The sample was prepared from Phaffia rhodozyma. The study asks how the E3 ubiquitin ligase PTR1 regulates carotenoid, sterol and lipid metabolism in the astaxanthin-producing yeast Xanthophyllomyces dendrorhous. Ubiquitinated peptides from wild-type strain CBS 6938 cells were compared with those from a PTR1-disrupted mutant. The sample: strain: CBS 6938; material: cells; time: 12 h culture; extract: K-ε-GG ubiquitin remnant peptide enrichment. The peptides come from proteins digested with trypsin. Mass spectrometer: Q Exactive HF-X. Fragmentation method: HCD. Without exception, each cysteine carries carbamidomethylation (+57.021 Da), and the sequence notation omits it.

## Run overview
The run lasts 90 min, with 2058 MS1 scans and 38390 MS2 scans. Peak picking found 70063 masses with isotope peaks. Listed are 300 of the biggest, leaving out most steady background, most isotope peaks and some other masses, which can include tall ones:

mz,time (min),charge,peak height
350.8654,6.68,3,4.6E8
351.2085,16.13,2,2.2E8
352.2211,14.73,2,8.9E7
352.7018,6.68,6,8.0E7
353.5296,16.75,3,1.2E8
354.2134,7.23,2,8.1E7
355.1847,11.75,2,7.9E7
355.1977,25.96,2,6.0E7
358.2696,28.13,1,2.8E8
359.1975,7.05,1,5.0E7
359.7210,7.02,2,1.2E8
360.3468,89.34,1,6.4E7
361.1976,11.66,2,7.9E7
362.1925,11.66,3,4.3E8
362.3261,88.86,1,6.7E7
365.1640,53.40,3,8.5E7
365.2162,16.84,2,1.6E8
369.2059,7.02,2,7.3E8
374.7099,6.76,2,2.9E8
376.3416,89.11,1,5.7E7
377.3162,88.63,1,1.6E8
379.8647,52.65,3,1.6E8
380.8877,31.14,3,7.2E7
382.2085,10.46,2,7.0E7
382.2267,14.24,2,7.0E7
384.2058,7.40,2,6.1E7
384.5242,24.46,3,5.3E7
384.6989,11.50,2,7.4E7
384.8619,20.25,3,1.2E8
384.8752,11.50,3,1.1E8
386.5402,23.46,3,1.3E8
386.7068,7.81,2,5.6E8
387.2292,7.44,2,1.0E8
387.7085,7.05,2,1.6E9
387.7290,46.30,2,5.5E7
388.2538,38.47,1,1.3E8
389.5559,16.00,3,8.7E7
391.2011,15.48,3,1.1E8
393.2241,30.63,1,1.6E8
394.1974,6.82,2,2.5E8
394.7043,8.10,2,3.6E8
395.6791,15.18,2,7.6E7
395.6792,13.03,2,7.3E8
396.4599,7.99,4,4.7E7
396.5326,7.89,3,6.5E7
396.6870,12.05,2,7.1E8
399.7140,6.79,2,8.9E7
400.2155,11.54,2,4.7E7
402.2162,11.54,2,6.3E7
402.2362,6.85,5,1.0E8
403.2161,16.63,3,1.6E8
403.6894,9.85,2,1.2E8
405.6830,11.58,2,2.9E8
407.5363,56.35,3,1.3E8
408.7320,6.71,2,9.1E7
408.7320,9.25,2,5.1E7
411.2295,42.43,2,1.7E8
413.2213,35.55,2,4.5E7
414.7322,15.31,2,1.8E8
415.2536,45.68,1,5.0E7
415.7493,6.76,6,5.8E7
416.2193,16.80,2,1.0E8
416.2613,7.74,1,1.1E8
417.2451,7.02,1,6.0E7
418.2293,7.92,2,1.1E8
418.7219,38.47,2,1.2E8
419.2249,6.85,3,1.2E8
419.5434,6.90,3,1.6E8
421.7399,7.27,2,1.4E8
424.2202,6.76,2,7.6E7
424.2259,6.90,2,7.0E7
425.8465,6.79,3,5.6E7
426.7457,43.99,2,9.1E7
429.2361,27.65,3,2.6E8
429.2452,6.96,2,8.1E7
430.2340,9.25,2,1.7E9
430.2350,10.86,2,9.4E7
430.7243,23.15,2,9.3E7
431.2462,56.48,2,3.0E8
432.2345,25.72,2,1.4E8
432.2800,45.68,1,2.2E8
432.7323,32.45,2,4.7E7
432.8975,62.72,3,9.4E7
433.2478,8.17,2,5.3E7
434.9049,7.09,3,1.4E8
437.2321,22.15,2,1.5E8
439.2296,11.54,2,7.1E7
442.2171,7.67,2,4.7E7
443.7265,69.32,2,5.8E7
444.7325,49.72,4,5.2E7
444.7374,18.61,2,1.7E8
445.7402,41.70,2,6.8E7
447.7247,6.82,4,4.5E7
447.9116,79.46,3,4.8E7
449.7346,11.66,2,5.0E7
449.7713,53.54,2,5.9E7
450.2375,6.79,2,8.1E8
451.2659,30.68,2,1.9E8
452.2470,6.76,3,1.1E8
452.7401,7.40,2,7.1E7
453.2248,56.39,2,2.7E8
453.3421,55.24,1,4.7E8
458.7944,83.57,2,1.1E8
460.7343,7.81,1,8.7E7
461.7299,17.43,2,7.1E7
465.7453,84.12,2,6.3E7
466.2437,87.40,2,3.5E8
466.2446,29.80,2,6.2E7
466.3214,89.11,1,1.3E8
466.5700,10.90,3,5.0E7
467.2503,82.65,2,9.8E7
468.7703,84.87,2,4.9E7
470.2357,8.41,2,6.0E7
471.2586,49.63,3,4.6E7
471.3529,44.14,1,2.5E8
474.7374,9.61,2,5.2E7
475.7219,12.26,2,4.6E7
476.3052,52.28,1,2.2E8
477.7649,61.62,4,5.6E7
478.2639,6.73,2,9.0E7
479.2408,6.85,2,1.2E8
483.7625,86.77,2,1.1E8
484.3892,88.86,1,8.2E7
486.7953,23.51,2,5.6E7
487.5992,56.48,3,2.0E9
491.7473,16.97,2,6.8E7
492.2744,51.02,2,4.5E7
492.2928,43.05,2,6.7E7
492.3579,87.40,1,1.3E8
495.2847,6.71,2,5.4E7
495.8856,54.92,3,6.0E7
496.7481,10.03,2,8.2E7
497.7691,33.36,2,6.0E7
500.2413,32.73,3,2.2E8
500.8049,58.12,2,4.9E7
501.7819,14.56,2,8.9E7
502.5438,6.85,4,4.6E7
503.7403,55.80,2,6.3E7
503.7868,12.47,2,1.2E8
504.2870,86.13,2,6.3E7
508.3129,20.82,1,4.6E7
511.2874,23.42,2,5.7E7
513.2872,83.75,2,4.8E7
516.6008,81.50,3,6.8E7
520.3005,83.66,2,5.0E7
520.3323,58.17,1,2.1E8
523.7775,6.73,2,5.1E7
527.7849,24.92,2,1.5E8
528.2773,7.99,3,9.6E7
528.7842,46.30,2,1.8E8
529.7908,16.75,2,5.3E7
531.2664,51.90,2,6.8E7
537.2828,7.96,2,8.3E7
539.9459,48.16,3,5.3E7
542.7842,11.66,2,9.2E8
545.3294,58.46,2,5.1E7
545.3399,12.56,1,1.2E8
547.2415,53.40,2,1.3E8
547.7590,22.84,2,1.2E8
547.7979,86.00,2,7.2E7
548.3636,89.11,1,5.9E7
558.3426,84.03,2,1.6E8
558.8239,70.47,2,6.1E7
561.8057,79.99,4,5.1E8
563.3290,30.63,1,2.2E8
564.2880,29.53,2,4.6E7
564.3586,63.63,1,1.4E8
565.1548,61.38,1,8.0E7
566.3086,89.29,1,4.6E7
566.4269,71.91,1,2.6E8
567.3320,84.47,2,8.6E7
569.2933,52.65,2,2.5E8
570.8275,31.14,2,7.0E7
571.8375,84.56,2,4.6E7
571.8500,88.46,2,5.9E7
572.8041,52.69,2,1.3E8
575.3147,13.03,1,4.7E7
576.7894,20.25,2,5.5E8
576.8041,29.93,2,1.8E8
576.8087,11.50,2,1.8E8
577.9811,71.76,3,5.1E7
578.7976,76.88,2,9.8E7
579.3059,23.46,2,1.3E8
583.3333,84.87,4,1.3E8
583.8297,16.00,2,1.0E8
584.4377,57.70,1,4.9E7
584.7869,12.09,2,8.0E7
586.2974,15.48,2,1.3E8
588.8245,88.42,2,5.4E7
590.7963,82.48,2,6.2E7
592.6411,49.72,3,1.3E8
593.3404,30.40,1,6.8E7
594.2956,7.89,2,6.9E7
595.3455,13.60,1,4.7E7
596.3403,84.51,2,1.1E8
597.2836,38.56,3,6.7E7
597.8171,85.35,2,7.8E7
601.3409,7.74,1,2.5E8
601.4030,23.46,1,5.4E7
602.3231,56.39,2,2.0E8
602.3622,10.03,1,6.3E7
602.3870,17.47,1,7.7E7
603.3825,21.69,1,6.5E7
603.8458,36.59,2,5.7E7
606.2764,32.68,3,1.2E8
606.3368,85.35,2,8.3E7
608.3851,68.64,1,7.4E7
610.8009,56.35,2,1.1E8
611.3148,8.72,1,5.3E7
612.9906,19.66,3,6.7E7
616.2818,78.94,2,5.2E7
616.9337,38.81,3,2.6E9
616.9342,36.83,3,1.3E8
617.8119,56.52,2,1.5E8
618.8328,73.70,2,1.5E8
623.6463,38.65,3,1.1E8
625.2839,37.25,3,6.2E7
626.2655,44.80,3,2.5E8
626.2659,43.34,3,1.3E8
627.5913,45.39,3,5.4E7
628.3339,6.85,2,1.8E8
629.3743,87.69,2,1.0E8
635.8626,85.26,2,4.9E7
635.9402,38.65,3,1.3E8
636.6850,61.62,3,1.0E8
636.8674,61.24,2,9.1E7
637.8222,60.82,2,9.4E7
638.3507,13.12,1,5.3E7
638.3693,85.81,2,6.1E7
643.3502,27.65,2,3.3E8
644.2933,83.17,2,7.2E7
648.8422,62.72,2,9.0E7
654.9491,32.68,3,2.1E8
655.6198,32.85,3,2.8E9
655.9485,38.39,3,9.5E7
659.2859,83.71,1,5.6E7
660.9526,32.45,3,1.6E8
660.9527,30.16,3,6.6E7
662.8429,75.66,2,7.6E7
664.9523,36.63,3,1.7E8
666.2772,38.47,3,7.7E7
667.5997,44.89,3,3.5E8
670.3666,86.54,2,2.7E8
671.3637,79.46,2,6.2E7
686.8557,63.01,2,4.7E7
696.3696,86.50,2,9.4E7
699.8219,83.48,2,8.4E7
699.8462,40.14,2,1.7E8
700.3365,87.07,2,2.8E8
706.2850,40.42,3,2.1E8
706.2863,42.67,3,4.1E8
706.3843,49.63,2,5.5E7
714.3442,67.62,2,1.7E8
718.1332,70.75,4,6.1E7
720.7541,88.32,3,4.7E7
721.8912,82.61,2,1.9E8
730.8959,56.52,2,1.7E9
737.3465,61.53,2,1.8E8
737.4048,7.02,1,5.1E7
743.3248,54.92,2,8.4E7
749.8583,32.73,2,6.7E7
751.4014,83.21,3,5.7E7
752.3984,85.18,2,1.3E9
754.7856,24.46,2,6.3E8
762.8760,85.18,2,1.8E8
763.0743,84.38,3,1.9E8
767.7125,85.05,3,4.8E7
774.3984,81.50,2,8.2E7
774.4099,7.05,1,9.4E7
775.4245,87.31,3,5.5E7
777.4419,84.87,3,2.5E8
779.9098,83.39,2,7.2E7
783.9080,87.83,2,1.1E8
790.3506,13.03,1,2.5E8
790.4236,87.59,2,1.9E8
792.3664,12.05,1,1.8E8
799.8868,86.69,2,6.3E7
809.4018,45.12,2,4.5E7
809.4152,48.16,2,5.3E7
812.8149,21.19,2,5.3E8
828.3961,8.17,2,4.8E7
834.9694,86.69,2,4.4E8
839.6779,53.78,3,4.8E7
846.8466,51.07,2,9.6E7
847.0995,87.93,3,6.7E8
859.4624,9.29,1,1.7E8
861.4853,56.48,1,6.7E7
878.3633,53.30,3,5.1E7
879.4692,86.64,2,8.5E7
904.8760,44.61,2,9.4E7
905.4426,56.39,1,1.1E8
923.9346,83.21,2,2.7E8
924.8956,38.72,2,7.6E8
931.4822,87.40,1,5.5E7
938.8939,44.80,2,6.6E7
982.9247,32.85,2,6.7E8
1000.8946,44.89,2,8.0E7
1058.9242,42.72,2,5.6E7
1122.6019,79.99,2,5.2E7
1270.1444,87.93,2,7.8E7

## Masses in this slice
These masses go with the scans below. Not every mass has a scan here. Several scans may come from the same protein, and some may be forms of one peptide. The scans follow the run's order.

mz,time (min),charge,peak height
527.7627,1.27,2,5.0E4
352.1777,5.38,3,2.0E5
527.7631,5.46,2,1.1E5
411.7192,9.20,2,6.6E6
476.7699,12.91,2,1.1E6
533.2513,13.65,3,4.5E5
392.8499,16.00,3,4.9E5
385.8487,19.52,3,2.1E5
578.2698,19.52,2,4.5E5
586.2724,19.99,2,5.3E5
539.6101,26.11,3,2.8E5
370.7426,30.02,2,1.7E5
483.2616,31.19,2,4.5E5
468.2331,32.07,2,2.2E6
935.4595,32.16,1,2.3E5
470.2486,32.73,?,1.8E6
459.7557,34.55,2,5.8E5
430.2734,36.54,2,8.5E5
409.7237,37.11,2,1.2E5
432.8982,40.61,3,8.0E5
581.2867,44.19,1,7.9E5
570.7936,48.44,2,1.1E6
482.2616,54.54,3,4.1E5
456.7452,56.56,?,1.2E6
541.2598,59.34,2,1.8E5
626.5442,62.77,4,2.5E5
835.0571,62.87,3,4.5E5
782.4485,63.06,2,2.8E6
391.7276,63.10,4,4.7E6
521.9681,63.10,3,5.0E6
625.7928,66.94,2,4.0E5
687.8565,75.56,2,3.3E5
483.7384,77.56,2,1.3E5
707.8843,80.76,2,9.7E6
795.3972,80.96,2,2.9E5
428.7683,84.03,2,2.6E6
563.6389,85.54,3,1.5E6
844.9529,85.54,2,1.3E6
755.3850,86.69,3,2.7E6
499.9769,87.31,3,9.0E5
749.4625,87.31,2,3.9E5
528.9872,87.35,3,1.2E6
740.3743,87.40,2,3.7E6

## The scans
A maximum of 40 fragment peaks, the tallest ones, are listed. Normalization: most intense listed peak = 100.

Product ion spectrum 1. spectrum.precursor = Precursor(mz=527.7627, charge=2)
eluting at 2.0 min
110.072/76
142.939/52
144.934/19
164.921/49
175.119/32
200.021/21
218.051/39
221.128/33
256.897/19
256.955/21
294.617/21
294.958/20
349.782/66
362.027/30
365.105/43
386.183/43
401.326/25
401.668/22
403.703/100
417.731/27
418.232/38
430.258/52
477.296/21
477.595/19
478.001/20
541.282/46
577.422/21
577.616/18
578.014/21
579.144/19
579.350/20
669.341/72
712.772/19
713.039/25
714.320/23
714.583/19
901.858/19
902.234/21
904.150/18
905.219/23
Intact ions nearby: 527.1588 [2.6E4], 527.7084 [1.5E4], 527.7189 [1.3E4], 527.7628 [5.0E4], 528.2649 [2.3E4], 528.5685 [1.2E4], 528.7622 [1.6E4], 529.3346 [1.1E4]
Peptide candidates:
#1 TFHQTQHR - probable
Assignments: imm. H = 110.07, y1+ = 175.12, a2+ = 221.13, b3+ = 386.18, y6++ = 403.70, y4+ = 541.28, y5+ = 669.34

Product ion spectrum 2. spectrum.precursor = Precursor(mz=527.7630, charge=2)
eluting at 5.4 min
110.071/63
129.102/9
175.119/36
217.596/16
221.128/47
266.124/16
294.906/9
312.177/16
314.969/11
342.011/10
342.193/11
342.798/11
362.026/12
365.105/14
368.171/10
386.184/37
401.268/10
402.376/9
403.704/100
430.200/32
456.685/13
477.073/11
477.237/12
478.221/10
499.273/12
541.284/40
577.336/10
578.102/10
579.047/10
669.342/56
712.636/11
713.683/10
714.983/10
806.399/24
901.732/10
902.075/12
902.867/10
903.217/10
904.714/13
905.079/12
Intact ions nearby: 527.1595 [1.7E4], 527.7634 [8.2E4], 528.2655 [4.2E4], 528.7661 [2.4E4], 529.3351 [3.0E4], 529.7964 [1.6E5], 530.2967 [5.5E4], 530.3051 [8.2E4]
The same precursor as scan 1, but 3 min later. Recurring here: that scan's b3+, y1+, y4+, y5+ and y6++.
Peptide candidates:
#1 TFHQTQHR - confident
Assignments: imm. H = 110.07, y1+ = 175.12, a2+ = 221.13, int. HQ = 266.12, y2+ = 312.18, b3-H2O+ = 368.17, b3+ = 386.18, y6++ = 403.70, y7++ = 477.24, y4+ = 541.28, y5+ = 669.34, y6+ = 806.40

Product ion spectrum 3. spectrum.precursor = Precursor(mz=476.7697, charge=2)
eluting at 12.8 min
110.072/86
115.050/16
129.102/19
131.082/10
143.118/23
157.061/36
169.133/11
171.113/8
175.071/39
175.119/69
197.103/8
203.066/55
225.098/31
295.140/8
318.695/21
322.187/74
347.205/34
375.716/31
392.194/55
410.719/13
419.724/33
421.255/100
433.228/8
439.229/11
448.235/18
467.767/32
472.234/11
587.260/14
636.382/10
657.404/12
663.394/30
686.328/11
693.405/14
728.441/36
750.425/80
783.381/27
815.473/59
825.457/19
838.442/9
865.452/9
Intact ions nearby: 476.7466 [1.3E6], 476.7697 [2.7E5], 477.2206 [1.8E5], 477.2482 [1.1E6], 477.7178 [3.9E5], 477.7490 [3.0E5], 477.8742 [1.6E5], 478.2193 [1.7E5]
Peptide candidates:
#1 HSAAVNVVR - confident
Assignments: imm. H = 110.07, y1+ = 175.12, a2+ = 197.10, b2+ = 225.10, b5-H2O+ = 448.24, parent-H2O++ = 467.77, y6+ = 657.40, y7+ = 728.44, y8+ = 815.47

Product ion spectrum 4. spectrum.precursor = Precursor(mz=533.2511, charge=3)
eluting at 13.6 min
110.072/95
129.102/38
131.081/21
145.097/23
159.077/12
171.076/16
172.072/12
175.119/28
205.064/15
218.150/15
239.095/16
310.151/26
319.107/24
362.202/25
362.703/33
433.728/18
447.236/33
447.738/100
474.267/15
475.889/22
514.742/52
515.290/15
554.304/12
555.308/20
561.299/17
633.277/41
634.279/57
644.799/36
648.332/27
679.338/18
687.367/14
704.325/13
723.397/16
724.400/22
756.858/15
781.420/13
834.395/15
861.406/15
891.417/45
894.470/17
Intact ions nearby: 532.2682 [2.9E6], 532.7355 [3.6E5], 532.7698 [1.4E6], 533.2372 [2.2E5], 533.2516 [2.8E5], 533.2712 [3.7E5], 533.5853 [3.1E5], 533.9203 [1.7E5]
Peptide candidates:
#1 TAHPYHGGESSGLER - confident
Assignments: imm. H = 110.07, a2+ = 145.10, y1+ = 175.12, b3+ = 310.15, y4+ = 474.27, y13+++ = 475.89, y10++ = 514.74, y5+ = 561.30, y12++ = 644.80, y6+ = 648.33, y13-H2O++ = 704.33, y8+ = 834.40, y9+ = 891.42

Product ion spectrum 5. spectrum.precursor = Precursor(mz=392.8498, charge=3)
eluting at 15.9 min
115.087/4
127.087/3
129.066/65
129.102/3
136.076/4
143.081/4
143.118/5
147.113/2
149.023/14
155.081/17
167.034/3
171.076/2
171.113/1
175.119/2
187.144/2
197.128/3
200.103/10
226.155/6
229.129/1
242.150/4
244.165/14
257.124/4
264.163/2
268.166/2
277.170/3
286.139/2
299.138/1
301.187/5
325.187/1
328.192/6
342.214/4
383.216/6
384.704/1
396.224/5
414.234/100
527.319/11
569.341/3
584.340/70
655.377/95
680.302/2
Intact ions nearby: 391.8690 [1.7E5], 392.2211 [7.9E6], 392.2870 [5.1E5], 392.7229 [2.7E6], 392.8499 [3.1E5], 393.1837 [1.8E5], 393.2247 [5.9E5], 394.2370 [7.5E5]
Peptide candidates:
#1 GLYYCHAHR - possible
Assignments: imm. Y = 136.08, a2+ = 143.12, b2+ = 171.11, y1+ = 175.12, y3+ = 383.22, y5+ = 680.30

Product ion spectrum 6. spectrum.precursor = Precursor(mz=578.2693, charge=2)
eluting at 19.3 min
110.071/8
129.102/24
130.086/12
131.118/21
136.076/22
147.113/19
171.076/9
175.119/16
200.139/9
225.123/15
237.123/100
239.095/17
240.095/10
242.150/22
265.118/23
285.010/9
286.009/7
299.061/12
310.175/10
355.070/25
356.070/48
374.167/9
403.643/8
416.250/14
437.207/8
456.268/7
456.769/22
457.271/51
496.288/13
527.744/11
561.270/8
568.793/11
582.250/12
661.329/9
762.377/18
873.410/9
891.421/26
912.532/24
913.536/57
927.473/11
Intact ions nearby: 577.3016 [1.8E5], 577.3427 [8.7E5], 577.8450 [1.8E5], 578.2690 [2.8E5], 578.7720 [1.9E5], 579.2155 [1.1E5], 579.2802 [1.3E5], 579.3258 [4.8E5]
Peptide candidates:
#1 TYETHDVYK - confident
Assignments: imm. H = 110.07, y1-H2O+ = 129.10, y1-NH3+ = 130.09, imm. Y = 136.08, y1+ = 147.11, a2+ = 237.12, b2+ = 265.12, y2+ = 310.18, y7-H2O++ = 437.21, y8++ = 527.74, y5+ = 661.33, y6+ = 762.38, y7-H2O+ = 873.41, y7+ = 891.42

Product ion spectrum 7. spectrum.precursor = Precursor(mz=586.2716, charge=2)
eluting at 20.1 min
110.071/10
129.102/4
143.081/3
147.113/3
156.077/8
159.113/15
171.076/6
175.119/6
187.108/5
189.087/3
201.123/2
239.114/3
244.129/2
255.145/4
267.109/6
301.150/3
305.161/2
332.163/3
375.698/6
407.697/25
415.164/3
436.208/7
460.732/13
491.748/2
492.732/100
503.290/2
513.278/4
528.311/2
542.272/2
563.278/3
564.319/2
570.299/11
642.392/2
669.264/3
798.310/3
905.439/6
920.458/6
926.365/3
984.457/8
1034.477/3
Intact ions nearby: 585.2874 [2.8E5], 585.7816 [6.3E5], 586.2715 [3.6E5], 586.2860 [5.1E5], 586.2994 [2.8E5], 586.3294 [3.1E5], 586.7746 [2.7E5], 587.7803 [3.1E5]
Peptide candidates:
#1 HEGDMVEQVK - probable
Assignments: imm. H = 110.07, y1-H2O+ = 129.10, y1+ = 147.11, a2+ = 239.11, b2+ = 267.11, b6+ = 669.26, b7+ = 798.31, y8+ = 905.44, b8+ = 926.37, y9+ = 1034.48

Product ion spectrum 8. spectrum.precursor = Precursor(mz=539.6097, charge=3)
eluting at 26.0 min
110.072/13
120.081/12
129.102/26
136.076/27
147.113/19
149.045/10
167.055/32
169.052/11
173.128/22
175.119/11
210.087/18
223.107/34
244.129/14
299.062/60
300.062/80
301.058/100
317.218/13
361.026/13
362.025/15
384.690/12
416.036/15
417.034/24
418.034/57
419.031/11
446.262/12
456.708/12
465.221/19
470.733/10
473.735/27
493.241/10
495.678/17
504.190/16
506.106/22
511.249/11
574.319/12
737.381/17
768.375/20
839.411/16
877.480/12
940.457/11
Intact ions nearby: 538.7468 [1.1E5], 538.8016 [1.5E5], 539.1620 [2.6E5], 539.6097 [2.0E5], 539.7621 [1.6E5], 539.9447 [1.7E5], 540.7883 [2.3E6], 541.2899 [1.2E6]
Peptide candidates:
#1 SYK(gg)LATAGADNHVR - probable
Assignments: imm. H = 110.07, imm. Y = 136.08, y1+ = 175.12, a2+ = 223.11, y7++ = 384.69, y9++ = 470.73, b3+ = 493.24, y7+ = 768.38, y8+ = 839.41, y9+ = 940.46

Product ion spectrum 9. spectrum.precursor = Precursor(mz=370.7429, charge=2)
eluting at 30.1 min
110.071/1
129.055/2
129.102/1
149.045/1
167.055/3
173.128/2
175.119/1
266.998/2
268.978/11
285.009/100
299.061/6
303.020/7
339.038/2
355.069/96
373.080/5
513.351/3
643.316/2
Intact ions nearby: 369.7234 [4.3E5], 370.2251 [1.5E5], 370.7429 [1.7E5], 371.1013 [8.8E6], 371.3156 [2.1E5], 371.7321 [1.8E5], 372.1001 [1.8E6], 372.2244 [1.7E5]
Peptide candidates: unidentified

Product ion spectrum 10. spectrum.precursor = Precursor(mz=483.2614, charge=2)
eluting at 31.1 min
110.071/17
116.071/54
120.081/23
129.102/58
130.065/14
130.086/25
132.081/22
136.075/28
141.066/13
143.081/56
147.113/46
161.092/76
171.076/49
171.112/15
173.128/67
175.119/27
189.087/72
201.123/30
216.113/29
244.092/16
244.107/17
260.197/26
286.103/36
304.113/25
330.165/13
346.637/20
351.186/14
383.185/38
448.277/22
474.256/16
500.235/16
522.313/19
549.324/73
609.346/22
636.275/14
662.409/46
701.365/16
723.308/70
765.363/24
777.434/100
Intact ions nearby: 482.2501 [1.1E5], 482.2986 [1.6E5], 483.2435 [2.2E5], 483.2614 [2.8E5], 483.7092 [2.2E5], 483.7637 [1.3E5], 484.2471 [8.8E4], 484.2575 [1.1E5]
Peptide candidates:
#1 STDITSTIK - confident
Assignments: y1-H2O+ = 129.10, y1-NH3+ = 130.09, y1+ = 147.11, a2+ = 161.09, b2-H2O+ = 171.08, b2+ = 189.09, y2+ = 260.20, b3-H2O+ = 286.10, b3+ = 304.11, int. TDI = 330.17, y4+ = 448.28, parent-H2O++ = 474.26, b5-H2O+ = 500.24, y5+ = 549.32, y6+ = 662.41, y7+ = 777.43

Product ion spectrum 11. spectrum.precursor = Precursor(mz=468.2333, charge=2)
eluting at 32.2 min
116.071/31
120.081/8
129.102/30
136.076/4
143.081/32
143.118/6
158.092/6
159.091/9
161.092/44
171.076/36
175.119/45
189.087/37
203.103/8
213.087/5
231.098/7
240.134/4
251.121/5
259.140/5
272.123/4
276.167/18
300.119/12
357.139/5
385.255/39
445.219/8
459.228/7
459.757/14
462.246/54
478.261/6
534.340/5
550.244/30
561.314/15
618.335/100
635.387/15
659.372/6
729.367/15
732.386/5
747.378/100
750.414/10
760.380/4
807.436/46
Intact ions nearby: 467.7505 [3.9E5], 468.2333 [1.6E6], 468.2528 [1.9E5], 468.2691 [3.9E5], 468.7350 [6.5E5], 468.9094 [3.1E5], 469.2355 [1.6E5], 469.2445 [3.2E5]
Peptide candidates:
#1 STEGVWTR - confident
Assignments: y1-NH3+ = 158.09, imm. W = 159.09, a2+ = 161.09, b2-H2O+ = 171.08, y1+ = 175.12, b2+ = 189.09, int. TE-CO = 203.10, int. TE-H2O = 213.09, int. TE = 231.10, y2-NH3+ = 259.14, y2+ = 276.17, b3-H2O+ = 300.12, b4-H2O+ = 357.14, y3-NH3+ = 445.22, parent-H2O++ = 459.23, y3+ = 462.25, y4+ = 561.31, y5+ = 618.34, y6-H2O+ = 729.37, y6+ = 747.38
Probably mixed in: KGDTFLVR [z=2] - y4+ = 534.34, y5+ = 635.39, y6+ = 750.41, y7+ = 807.44

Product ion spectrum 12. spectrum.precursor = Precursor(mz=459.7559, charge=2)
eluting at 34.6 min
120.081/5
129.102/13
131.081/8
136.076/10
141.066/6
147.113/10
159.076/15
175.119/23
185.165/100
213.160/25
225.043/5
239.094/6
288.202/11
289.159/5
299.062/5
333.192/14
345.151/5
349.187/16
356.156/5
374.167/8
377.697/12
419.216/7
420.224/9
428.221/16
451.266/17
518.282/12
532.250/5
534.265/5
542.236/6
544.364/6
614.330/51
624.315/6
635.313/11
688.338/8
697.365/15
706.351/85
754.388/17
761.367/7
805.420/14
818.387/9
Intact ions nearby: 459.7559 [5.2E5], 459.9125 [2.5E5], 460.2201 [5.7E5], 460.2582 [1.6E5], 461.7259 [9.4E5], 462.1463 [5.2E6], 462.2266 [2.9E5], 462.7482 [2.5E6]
Peptide candidates:
#1 LVATNSWK - confident
Assignments: y1-H2O+ = 129.10, y1+ = 147.11, a2+ = 185.17, b2+ = 213.16, y2+ = 333.19, int. ATNS = 374.17, y3+ = 420.22, y4+ = 534.27, y5+ = 635.31, y6-H2O+ = 688.34, y6+ = 706.35, b7-H2O+ = 754.39, y7+ = 805.42

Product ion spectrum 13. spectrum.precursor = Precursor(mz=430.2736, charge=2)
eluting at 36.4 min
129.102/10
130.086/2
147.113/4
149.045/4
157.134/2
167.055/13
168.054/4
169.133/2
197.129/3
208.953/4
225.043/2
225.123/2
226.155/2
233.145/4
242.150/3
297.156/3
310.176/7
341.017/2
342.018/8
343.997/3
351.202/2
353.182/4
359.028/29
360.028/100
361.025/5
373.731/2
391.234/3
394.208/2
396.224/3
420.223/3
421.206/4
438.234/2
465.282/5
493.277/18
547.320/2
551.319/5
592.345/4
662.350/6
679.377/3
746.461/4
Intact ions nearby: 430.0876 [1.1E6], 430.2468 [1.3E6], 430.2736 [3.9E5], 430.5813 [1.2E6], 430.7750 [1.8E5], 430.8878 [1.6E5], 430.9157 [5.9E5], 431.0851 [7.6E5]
Peptide candidates:
#1 LGGLKPFK - probable
Assignments: y1-H2O+ = 129.10, y1-NH3+ = 130.09, y1+ = 147.11, b5-H2O++ = 226.16, y7++ = 373.73, y3+ = 391.23, y7+ = 746.46

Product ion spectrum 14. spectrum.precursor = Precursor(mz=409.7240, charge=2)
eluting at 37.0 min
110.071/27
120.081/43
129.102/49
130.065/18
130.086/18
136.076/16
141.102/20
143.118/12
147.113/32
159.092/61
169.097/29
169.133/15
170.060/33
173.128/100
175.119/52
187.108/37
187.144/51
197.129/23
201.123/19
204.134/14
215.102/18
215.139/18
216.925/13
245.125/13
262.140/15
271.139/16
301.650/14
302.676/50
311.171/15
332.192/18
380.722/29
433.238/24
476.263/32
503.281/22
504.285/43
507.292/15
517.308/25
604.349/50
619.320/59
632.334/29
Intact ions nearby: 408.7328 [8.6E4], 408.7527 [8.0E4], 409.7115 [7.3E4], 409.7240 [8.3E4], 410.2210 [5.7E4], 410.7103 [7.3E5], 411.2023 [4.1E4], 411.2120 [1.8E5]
Peptide candidates:
#1 VDPVNFK - unlikely
Assignments: imm. F = 120.08, y1-H2O+ = 129.10, y1-NH3+ = 130.09, y1+ = 147.11, a2+ = 187.11, b2+ = 215.10, y5++ = 302.68, int. PVN = 311.17, y4+ = 507.29, y5+ = 604.35

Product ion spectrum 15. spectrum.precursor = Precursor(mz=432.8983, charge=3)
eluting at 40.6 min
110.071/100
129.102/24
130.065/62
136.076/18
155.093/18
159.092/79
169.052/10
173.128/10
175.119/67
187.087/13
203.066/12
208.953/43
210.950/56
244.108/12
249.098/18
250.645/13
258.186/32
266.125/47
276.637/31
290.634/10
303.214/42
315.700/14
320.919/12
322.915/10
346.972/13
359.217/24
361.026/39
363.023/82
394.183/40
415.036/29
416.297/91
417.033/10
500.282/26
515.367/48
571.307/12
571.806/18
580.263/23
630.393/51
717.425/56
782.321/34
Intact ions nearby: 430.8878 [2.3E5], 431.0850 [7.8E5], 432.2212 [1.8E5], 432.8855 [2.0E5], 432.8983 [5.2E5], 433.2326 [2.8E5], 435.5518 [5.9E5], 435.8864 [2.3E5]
Peptide candidates:
#1 HQAGWSDVLKR - confident
Assignments: imm. H = 110.07, imm. W = 159.09, y1+ = 175.12, int. SD = 203.07, int. GW = 244.11, b2-NH3+ = 249.10, y4++ = 258.19, b2+ = 266.13, b5++ = 290.63, y2+ = 303.21, y5++ = 315.70, y6++ = 359.22, b4+ = 394.18, y3+ = 416.30, y4+ = 515.37, y10-H2O++ = 571.31, y10-NH3++ = 571.81, b5+ = 580.26, y5+ = 630.39, y6+ = 717.43, b7+ = 782.32

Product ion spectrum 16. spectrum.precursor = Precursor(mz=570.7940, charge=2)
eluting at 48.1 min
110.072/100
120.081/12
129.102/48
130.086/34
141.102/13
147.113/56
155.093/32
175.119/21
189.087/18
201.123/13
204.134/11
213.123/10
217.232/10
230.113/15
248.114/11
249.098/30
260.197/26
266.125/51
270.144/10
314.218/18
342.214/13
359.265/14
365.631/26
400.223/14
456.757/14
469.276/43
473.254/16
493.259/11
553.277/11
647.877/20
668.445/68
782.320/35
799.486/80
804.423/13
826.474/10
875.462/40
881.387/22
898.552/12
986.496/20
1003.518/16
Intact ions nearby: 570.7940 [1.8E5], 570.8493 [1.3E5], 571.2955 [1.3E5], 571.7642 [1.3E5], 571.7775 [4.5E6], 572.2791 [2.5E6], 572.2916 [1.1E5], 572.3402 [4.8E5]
Against scan 15, the neutral mass is about 156.10 Da lighter. Shared peaks include that scan's b2+ and b7+. Shifted by that mass: scan 15's y2+ to 147.11 (y1+ here), y3+ to 260.20 (y2+ here), y4+ to 359.27 (y3+ here).
Peptide candidates:
#1 HQAGWSDVLK - confident
Assignments: imm. H = 110.07, y1-H2O+ = 129.10, y1-NH3+ = 130.09, y1+ = 147.11, b2-H2O+ = 248.11, b2-NH3+ = 249.10, y2+ = 260.20, b2+ = 266.13, y3+ = 359.27, y9-H2O++ = 493.26, b7+ = 782.32, y7+ = 804.42, y8+ = 875.46, b8+ = 881.39, y9-NH3+ = 986.50, y9+ = 1003.52

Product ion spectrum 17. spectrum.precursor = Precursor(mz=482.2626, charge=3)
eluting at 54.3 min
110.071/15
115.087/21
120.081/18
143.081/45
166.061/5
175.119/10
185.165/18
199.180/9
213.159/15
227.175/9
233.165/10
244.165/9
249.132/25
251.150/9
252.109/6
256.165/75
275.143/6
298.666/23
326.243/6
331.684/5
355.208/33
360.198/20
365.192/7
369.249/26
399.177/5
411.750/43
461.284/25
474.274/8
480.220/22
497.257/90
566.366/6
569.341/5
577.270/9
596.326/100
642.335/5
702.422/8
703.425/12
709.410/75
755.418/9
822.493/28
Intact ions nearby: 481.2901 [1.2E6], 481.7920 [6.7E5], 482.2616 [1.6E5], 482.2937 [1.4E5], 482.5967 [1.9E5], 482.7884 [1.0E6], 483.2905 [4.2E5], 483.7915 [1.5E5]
Peptide candidates:
#1 IHDNPILNHFPK - probable
Assignments: imm. H = 110.07, imm. F = 120.08, y2+ = 244.17, b2+ = 251.15, b4+ = 480.22, b5+ = 577.27, y5+ = 642.34, y6+ = 755.42

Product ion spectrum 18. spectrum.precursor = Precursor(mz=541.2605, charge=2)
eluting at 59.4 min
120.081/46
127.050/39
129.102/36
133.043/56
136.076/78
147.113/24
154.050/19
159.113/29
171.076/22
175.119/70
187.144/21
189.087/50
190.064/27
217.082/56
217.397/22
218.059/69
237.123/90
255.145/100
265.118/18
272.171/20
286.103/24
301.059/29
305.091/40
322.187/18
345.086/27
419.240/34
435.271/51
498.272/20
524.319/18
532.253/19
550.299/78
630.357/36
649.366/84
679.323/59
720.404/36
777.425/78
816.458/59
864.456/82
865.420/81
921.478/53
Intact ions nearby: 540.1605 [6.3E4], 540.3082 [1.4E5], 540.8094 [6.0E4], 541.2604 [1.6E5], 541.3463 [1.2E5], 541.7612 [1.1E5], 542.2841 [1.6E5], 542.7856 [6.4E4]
Peptide candidates:
#1 CGSGAVDLFR - confident
Assignments: imm. F = 120.08, a1+ = 133.04, y1+ = 175.12, a2+ = 190.06, b2+ = 218.06, b3+ = 305.09, y2+ = 322.19, y3+ = 435.27, parent-H2O++ = 532.25, y4+ = 550.30, y5+ = 649.37, y6+ = 720.40, y7+ = 777.43, y8+ = 864.46, y9+ = 921.48

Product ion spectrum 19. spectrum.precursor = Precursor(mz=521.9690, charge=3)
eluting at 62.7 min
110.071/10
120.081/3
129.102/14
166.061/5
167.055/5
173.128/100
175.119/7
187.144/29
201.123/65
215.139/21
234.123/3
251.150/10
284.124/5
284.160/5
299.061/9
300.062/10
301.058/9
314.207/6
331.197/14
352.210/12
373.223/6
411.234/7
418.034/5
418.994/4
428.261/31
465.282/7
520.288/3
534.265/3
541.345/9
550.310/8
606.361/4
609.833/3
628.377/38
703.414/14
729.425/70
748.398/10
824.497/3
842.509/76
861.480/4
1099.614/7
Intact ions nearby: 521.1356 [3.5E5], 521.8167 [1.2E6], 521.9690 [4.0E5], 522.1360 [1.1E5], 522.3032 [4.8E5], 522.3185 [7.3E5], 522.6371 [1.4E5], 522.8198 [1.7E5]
Peptide candidates:
#1 TLIHPADLPFKPSK - probable
Assignments: imm. H = 110.07, imm. F = 120.08, y1-H2O+ = 129.10, a2+ = 187.14, b2+ = 215.14, int. PAD = 284.12, y3+ = 331.20, y6++ = 352.21, int. PFK = 373.22, b4+ = 465.28, y10++ = 550.31, y5+ = 606.36, y11-H2O++ = 609.83, y6+ = 703.41, b7+ = 748.40, b8+ = 861.48, y10+ = 1099.61
Probably mixed in: TVITSLPGVR [z=2] - y1+ = 175.12, b2+ = 201.12, b3+ = 314.21, y4+ = 428.26, y5+ = 541.35, y6+ = 628.38, y7+ = 729.43, y8+ = 842.51

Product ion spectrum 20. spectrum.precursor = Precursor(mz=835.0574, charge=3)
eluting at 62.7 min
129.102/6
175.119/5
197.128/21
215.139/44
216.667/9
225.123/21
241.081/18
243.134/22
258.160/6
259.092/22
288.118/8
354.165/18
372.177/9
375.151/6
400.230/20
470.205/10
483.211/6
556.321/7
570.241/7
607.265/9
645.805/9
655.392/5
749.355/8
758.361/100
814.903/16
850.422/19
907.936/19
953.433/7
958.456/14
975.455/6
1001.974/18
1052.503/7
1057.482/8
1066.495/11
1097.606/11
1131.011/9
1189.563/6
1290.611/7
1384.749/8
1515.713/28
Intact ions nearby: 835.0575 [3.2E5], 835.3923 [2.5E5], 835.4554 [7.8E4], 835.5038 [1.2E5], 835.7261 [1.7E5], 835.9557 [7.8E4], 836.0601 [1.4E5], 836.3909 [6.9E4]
Peptide candidates:
#1 ELEESTDALPQTHVQFAHCYK - confident
Assignments: y1-H2O+ = 129.10, a2+ = 215.14, b2-H2O+ = 225.12, int. EE-H2O = 241.08, b2+ = 243.13, int. EE = 259.09, int. TDA = 288.12, b3-H2O+ = 354.17, b3+ = 372.18, int. STDA = 375.15, y3+ = 470.21, b4-H2O+ = 483.21, b5-H2O+ = 570.24, y4+ = 607.27, y10++ = 645.81, y12-H2O++ = 749.36, y12++ = 758.36, y13++ = 814.90, y14++ = 850.42, y15++ = 907.94, y7+ = 953.43, y16++ = 958.46, y17++ = 1001.97, y8+ = 1052.50, y18-H2O++ = 1057.48, y18++ = 1066.50, y19++ = 1131.01, y9+ = 1189.56, y10+ = 1290.61, y12+ = 1515.71

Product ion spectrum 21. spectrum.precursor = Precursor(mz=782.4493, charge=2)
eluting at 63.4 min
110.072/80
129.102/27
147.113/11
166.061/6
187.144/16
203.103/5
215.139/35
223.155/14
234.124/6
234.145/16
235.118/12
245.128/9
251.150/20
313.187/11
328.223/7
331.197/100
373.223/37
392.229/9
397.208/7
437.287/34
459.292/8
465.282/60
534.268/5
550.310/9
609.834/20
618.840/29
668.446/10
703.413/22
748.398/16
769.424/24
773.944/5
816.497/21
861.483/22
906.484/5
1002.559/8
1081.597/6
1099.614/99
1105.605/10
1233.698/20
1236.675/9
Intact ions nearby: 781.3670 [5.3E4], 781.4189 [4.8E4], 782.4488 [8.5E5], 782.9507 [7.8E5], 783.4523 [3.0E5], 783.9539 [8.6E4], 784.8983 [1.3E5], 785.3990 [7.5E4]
Same neutral mass as scan 19, in a different charge state. The peaks in common include scan 19's b2+, b4+, b7+, b8+, y3+, y6+, y10+ and y10++.
Peptide candidates:
#1 TLIHPADLPFKPSK - confident
Assignments: imm. H = 110.07, y1-H2O+ = 129.10, y1+ = 147.11, a2+ = 187.14, b2+ = 215.14, int. IH-CO = 223.16, y2+ = 234.15, int. HP = 235.12, int. PF = 245.13, int. IH = 251.15, y3-H2O+ = 313.19, b3+ = 328.22, y3+ = 331.20, int. PFK = 373.22, int. PADL = 397.21, a4+ = 437.29, y4+ = 459.29, b4+ = 465.28, y10++ = 550.31, y11-H2O++ = 609.83, y11++ = 618.84, y6+ = 703.41, b7+ = 748.40, y7+ = 816.50, b8+ = 861.48, y9+ = 1002.56, y10-H2O+ = 1081.60, y10+ = 1099.61, b10+ = 1105.61, b11+ = 1233.70, y11+ = 1236.68

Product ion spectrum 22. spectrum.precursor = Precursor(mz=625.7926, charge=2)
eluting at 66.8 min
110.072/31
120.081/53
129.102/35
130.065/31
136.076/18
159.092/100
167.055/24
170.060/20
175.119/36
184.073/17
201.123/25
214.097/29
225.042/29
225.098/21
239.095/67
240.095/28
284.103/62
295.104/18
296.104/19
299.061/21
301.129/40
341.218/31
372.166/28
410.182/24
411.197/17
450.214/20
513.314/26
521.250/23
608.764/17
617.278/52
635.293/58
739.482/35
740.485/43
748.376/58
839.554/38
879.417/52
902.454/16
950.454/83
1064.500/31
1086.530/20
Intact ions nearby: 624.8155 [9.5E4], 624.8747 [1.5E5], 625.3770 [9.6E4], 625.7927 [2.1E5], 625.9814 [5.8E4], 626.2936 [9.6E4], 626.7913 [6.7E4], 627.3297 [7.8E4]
Peptide candidates:
#1 WNAMLNAGSMR - confident
Assignments: imm. W = 159.09, y1+ = 175.12, b2-NH3+ = 284.10, b2+ = 301.13, b3+ = 372.17, y4+ = 450.21, y5+ = 521.25, parent-NH3++ = 617.28, y6+ = 635.29, y7+ = 748.38, y8+ = 879.42, y9+ = 950.45, y10+ = 1064.50

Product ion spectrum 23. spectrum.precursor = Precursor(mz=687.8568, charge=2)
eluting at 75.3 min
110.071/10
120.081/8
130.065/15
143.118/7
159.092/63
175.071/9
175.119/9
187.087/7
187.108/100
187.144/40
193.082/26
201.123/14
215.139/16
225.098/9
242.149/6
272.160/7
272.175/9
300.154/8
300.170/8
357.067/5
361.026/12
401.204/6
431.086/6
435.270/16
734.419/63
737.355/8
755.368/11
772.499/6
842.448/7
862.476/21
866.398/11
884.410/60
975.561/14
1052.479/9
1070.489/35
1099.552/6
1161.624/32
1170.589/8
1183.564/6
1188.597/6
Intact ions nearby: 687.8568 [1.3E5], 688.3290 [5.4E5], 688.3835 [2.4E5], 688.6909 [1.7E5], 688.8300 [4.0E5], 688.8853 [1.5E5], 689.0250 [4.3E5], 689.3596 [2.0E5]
Peptide candidates:
#1 ALLHPYFSTSAPA - probable
Assignments: imm. H = 110.07, imm. F = 120.08, y2+ = 187.11, b4+ = 435.27, b7+ = 842.45, b10-H2O+ = 1099.55, b11-H2O+ = 1170.59, b11+ = 1188.60
Probably mixed in: TLGELQPSYVIR [z=2] - y1+ = 175.12, b2+ = 215.14, b3+ = 272.16, b4+ = 401.20, y6+ = 734.42, y7+ = 862.48, y8+ = 975.56, y10+ = 1161.62

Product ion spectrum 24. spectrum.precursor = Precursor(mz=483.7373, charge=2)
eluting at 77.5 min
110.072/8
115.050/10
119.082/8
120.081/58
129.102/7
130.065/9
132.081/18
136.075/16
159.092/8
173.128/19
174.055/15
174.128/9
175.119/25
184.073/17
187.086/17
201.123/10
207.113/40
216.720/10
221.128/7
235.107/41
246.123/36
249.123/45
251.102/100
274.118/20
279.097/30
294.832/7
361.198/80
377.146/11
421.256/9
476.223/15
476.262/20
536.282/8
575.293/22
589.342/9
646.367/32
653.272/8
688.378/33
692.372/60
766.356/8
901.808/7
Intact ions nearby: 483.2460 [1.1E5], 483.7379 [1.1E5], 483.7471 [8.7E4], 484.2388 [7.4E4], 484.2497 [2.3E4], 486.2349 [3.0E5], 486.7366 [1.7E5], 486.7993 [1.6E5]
Peptide candidates:
#1 DYLVDWR - confident
Assignments: imm. Y = 136.08, imm. W = 159.09, y1+ = 175.12, a2+ = 251.10, b2+ = 279.10, y2+ = 361.20, y3+ = 476.22, y4+ = 575.29, y5+ = 688.38

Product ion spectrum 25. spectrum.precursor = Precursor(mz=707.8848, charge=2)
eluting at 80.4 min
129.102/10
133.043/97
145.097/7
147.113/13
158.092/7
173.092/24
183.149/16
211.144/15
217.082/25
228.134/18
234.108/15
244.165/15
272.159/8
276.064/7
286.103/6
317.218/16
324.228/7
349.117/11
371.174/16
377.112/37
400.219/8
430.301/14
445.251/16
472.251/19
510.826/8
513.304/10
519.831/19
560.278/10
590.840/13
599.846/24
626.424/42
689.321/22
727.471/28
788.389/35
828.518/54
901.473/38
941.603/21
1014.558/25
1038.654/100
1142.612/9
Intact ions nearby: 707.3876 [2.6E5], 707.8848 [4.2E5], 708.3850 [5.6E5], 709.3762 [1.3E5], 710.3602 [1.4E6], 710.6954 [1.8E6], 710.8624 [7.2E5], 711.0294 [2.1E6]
Peptide candidates:
#1 TDCPLTTPVLGLK - confident
Assignments: y1-H2O+ = 129.10, imm. C(cam) = 133.04, y1+ = 147.11, int. PL-CO = 183.15, int. PL = 211.14, b2+ = 217.08, int. DC = 276.06, y3+ = 317.22, a3+ = 349.12, int. CPL = 371.17, b3+ = 377.11, y4+ = 430.30, y10-H2O++ = 510.83, y10++ = 519.83, y11-H2O++ = 590.84, y11++ = 599.85, y6+ = 626.42, y7+ = 727.47, y8+ = 828.52, y9+ = 941.60, y10+ = 1038.65

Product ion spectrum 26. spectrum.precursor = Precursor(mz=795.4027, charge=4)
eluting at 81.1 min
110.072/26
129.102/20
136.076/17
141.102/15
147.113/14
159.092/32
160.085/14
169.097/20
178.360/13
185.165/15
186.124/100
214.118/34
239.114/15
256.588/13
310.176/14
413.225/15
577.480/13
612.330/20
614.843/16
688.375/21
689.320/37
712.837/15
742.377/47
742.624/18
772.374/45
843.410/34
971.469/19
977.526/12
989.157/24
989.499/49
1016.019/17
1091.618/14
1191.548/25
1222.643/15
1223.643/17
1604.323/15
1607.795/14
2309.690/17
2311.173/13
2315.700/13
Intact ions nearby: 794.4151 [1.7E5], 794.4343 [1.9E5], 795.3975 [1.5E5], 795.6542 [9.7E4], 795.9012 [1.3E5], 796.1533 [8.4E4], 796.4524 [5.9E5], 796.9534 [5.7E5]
Peptide candidates:
#1 NVPTEHVHHPWTLPSSHPAFAEVANLYK - possible
Assignments: imm. H = 110.07, y1-H2O+ = 129.10, imm. Y = 136.08, y1+ = 147.11, imm. W = 159.09, a2+ = 186.12, b2+ = 214.12, y2+ = 310.18, y26+++ = 989.16, y26+++ M+1 = 989.50, y18++ = 1016.02, y11+ = 1222.64, y11+ M+1 = 1223.64

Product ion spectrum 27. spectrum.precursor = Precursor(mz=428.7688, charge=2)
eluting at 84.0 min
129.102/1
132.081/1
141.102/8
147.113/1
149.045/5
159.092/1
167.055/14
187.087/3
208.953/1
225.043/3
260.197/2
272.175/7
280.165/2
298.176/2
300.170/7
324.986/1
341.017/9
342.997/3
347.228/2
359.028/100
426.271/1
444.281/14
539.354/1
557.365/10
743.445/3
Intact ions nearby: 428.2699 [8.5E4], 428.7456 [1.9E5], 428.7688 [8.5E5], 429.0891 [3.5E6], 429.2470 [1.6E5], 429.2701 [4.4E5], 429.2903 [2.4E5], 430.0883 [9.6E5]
Peptide candidates:
#1 LWIPSLK - confident
Assignments: y1-H2O+ = 129.10, y1+ = 147.11, imm. W = 159.09, y2+ = 260.20, a2+ = 272.18, int. IPS-H2O = 280.17, int. IPS = 298.18, b2+ = 300.17, y3+ = 347.23, y4-H2O+ = 426.27, y4+ = 444.28, y5-H2O+ = 539.35, y5+ = 557.37, y6+ = 743.45

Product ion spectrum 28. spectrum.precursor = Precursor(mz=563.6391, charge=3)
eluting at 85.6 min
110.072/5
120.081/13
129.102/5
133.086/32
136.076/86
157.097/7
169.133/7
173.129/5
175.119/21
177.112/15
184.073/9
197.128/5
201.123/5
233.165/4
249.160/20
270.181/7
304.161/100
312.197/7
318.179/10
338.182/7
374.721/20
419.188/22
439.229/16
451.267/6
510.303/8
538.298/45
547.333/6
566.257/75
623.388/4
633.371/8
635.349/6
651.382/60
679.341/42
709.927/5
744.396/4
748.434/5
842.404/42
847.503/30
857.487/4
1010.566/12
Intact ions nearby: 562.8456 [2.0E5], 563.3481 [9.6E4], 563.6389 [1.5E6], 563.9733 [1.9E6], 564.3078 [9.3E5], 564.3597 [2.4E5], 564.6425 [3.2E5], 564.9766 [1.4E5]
Peptide candidates:
#1 SITHVLPVYIFDER - confident
Assignments: imm. H = 110.07, imm. F = 120.08, imm. Y = 136.08, int. PV-CO = 169.13, a2+ = 173.13, y1+ = 175.12, int. PV = 197.13, b2+ = 201.12, y2+ = 304.16, int. THV = 338.18, b7++ = 374.72, y3+ = 419.19, b4+ = 439.23, int. ITHV = 451.27, a5+ = 510.30, b5+ = 538.30, y4+ = 566.26, a6+ = 623.39, b6-H2O+ = 633.37, b6+ = 651.38, y5+ = 679.34, b7+ = 748.43, y6+ = 842.40, b8+ = 847.50, b9+ = 1010.57

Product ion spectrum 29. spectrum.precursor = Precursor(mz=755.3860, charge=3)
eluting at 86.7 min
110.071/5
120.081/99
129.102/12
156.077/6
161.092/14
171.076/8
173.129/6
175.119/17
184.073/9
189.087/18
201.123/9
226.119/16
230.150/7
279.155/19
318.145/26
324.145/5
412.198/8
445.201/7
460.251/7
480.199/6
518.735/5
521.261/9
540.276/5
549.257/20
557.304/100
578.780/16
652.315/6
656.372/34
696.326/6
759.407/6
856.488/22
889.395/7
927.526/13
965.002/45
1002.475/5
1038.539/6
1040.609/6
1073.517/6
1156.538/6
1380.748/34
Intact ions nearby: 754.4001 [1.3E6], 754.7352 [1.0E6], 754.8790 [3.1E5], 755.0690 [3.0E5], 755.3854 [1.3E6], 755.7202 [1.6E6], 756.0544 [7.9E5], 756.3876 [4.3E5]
Peptide candidates:
#1 TSFPQWHPQDLATVVPGLDR - confident
Assignments: imm. H = 110.07, imm. F = 120.08, a2+ = 161.09, b2-H2O+ = 171.08, int. TV-CO = 173.13, y1+ = 175.12, b2+ = 189.09, int. TV = 201.12, int. PQ = 226.12, y5++ = 279.16, b3-H2O+ = 318.15, int. WH = 324.15, int. PQW = 412.20, y4+ = 460.25, y5-NH3+ = 540.28, int. PQWH = 549.26, y5+ = 557.30, y6+ = 656.37, b12-NH3++ = 696.33, y14++ = 759.41, y8+ = 856.49, y9+ = 927.53, y17++ = 965.00, y18++ = 1038.54, y10+ = 1040.61, y13+ = 1380.75

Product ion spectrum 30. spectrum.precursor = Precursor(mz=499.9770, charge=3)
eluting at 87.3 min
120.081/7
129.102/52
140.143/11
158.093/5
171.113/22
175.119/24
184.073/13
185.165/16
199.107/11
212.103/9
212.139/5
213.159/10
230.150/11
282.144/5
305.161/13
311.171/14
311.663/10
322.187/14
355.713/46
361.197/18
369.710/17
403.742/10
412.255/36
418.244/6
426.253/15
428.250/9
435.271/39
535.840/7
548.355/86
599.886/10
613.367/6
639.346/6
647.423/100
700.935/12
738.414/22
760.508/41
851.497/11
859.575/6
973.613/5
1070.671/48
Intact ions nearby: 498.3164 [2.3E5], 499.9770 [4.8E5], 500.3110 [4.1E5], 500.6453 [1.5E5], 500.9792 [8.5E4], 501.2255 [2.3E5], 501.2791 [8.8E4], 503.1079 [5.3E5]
Peptide candidates:
#1 PTTKPNVLVLLFR - confident
Assignments: imm. F = 120.08, y1-NH3+ = 158.09, a2+ = 171.11, y1+ = 175.12, int. VL-CO = 185.17, b2+ = 199.11, int. PN = 212.10, int. TK-H2O = 212.14, int. VL = 213.16, int. TK = 230.15, b3-H2O+ = 282.14, y2-NH3+ = 305.16, b6-H2O++ = 311.17, b6-NH3++ = 311.66, y2+ = 322.19, b7-NH3++ = 361.20, b7++ = 369.71, y3-NH3+ = 418.24, b8++ = 426.25, b4+ = 428.25, y3+ = 435.27, y9++ = 535.84, y4+ = 548.36, y10++ = 599.89, b6+ = 639.35, y5+ = 647.42, y12++ = 700.94, b7+ = 738.41, y6+ = 760.51, b8+ = 851.50, y7+ = 859.58, y8+ = 973.61, y9+ = 1070.67

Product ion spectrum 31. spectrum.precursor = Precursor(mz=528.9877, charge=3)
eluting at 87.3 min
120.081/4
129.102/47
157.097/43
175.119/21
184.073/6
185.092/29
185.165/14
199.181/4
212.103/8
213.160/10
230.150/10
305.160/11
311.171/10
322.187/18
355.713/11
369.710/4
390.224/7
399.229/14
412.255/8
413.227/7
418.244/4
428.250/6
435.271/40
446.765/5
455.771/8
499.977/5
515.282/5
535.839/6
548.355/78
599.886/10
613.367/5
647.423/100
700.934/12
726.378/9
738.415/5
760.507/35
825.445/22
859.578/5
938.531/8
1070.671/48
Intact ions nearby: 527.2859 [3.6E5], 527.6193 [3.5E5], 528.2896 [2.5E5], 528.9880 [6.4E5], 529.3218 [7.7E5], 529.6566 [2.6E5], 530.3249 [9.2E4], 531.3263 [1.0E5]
Against scan 30, the neutral mass is about 87.03 Da heavier. Shared peaks include that scan's y4+, y5+, y6+, y7+, y9+, y9++, y10++ and y12++. Moved by the same mass, divided by the ion's charge: that scan's b4+ to 515.28 (b5+ here), b6+ to 726.38 (b7+ here), b7+ to 825.45 (b8+ here), b7++ to 413.23 (b8++ here), b8+ to 938.53 (b9+ here).
Peptide candidates:
#1 SPTTKPNVLVLLFR - confident
Assignments: imm. F = 120.08, a2+ = 157.10, y1+ = 175.12, b2+ = 185.09, int. VL-CO = 185.17, int. PN = 212.10, int. VL = 213.16, int. TK = 230.15, y2-NH3+ = 305.16, int. PNV = 311.17, y2+ = 322.19, b8++ = 413.23, y3-NH3+ = 418.24, int. PTTK = 428.25, y3+ = 435.27, y13+++ = 499.98, b5+ = 515.28, y9++ = 535.84, y4+ = 548.36, y10++ = 599.89, y5+ = 647.42, y12++ = 700.93, b7+ = 726.38, y6+ = 760.51, b8+ = 825.45, y7+ = 859.58, b9+ = 938.53, y9+ = 1070.67

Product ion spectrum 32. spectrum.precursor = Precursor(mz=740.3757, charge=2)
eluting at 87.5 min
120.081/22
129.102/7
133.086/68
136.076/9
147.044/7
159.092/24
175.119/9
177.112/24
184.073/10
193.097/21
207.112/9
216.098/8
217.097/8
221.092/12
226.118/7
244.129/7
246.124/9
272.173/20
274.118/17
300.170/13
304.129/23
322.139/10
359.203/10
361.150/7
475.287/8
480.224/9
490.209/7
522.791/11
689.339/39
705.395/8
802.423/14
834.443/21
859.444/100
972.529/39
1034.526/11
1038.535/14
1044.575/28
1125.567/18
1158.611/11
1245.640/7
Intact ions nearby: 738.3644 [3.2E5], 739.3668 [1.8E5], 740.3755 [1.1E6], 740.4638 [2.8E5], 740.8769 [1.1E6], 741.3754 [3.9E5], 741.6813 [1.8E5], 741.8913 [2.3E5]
Peptide candidates:
#1 FSSWLGLGCLSPR - confident
Assignments: imm. F = 120.08, imm. W = 159.09, y1+ = 175.12, a2+ = 207.11, b2-H2O+ = 217.10, int. SW-CO = 246.12, y2+ = 272.17, int. SW = 274.12, int. WL = 300.17, b3-H2O+ = 304.13, b3+ = 322.14, y3+ = 359.20, int. SSW = 361.15, b4-H2O+ = 490.21, y6+ = 689.34, y7+ = 802.42, y8+ = 859.44, y9+ = 972.53, y10+ = 1158.61, y11+ = 1245.64

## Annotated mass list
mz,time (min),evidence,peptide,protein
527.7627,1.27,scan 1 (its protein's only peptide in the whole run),TFHQTQHR,Kinetochore protein nuf2 (A0A0F7SPC7) (rests on one peptide)
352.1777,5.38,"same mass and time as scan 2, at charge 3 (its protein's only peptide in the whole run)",TFHQTQHR,Kinetochore protein nuf2 (A0A0F7SPC7) (rests on one peptide)
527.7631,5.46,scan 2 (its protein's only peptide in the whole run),TFHQTQHR,Kinetochore protein nuf2 (A0A0F7SPC7) (rests on one peptide)
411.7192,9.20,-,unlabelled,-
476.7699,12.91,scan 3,HSAAVNVVR,Chromatin assembly complex 1 subunit B/CAC2 (Contains WD40 repeats) (A0A0F7SIH8)
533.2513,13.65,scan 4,TAHPYHGGESSGLER,Cryptochrome DASH (A0A0F7SRG4)
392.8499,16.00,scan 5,GLYYCHAHR (uncertain),"Cyclin-dependent kinase 1 (A0A0F7SUX0), if the peptide is right"
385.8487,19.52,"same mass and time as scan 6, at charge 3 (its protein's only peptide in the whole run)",TYETHDVYK,Uncharacterized protein (A0A0F7SK18) (rests on one peptide)
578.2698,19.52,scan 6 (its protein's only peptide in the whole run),TYETHDVYK,Uncharacterized protein (A0A0F7SK18) (rests on one peptide)
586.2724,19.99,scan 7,HEGDMVEQVK,"Saccharopine dehydrogenase [NAD(+), L-lysine-forming] (A0A0F7SHI1)"
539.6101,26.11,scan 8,SYK(gg)LATAGADNHVR,Chromatin assembly complex 1 subunit B/CAC2 (Contains WD40 repeats) (A0A0F7SIH8)
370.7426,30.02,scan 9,unlabelled,-
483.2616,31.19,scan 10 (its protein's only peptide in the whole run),STDITSTIK,Actin-related protein 2/3 complex subunit 5 (A0A0F7ST66) (rests on one peptide)
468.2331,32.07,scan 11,STEGVWTR,"Saccharopine dehydrogenase [NAD(+), L-lysine-forming] (A0A0F7SHI1)"
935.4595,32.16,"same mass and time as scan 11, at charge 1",STEGVWTR,"Saccharopine dehydrogenase [NAD(+), L-lysine-forming] (A0A0F7SHI1)"
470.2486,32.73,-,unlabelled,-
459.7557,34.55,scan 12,LVATNSWK,"Saccharopine dehydrogenase [NAD(+), L-lysine-forming] (A0A0F7SHI1)"
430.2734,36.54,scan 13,LGGLKPFK,"Saccharopine dehydrogenase [NAD(+), L-lysine-forming] (A0A0F7SHI1)"
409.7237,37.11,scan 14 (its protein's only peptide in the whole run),VDPVNFK (only a guess),"HBA of Bos taurus (or a close relative), a contaminant, if the peptide is right (rests on one peptide)"
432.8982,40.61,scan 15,HQAGWSDVLKR,"Saccharopine dehydrogenase [NAD(+), L-lysine-forming] (A0A0F7SHI1)"
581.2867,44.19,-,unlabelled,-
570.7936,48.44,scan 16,HQAGWSDVLK,"Saccharopine dehydrogenase [NAD(+), L-lysine-forming] (A0A0F7SHI1)"
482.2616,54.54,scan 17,IHDNPILNHFPK,Cryptochrome DASH (A0A0F7SRG4)
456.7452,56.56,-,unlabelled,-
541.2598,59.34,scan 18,CGSGAVDLFR,"Saccharopine dehydrogenase [NAD(+), L-lysine-forming] (A0A0F7SHI1)"
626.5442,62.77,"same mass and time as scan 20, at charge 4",ELEESTDALPQTHVQFAHCYK,"Saccharopine dehydrogenase [NAD(+), L-lysine-forming] (A0A0F7SHI1)"
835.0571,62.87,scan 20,ELEESTDALPQTHVQFAHCYK,"Saccharopine dehydrogenase [NAD(+), L-lysine-forming] (A0A0F7SHI1)"
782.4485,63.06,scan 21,TLIHPADLPFKPSK,Cryptochrome DASH (A0A0F7SRG4)
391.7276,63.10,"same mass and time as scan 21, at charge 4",TLIHPADLPFKPSK,Cryptochrome DASH (A0A0F7SRG4)
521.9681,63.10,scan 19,TLIHPADLPFKPSK,Cryptochrome DASH (A0A0F7SRG4)
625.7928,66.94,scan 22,WNAMLNAGSMR,"Mitochondrial import inner membrane translocase, subunit TIM23 (A0A0F7SEQ7)"
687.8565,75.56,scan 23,ALLHPYFSTSAPA,Cyclin-dependent kinase 1 (A0A0F7SUX0)
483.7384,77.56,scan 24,DYLVDWR,Cryptochrome DASH (A0A0F7SRG4)
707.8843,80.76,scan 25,TDCPLTTPVLGLK,"Saccharopine dehydrogenase [NAD(+), L-lysine-forming] (A0A0F7SHI1)"
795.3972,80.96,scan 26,NVPTEHVHHPWTLPSSHPAFAEVANLYK (uncertain),"Cryptochrome DASH (A0A0F7SRG4), if the peptide is right"
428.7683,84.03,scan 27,LWIPSLK,Cryptochrome DASH (A0A0F7SRG4)
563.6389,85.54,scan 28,SITHVLPVYIFDER,Cryptochrome DASH (A0A0F7SRG4)
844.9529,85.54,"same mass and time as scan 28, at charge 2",SITHVLPVYIFDER,Cryptochrome DASH (A0A0F7SRG4)
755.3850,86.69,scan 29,TSFPQWHPQDLATVVPGLDR,Cyclin-dependent kinase 1 (A0A0F7SUX0)
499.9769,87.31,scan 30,PTTKPNVLVLLFR,Cryptochrome DASH (A0A0F7SRG4)
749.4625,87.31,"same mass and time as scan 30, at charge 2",PTTKPNVLVLLFR,Cryptochrome DASH (A0A0F7SRG4)
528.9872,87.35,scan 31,SPTTKPNVLVLLFR,Cryptochrome DASH (A0A0F7SRG4)
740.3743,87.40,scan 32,FSSWLGLGCLSPR,Cryptochrome DASH (A0A0F7SRG4)

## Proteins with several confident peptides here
- Scans 3 and 8: 2 peptides of Chromatin assembly complex 1 subunit B/CAC2 (Contains WD40 repeats) (A0A0F7SIH8, Phaffia rhodozyma). These scans cover residues 56-69 and 112-120 of its 866 residues.
- Scans 4, 17, 19, 21, 24, 27, 28, 30, 31 and 32: 9 peptides of Cryptochrome DASH (A0A0F7SRG4, Phaffia rhodozyma). These scans cover residues 2-15, 20-45, 168-181, 255-269, 302-314, 434-440 and 496-502 of its 589 residues. Scan 26 may belong here too.
- Scans 7, 11, 12, 13, 15, 16, 18, 20 and 25: 9 peptides of Saccharopine dehydrogenase [NAD(+), L-lysine-forming] (A0A0F7SHI1, Phaffia rhodozyma). These scans cover residues 61-113, 163-180, 201-210 and 347-354 of its 371 residues.
- Scans 23 and 29: 2 peptides of Cyclin-dependent kinase 1 (A0A0F7SUX0, Phaffia rhodozyma). These scans cover residues 241-260 and 283-295 of its 295 residues. Scan 5 may belong here too.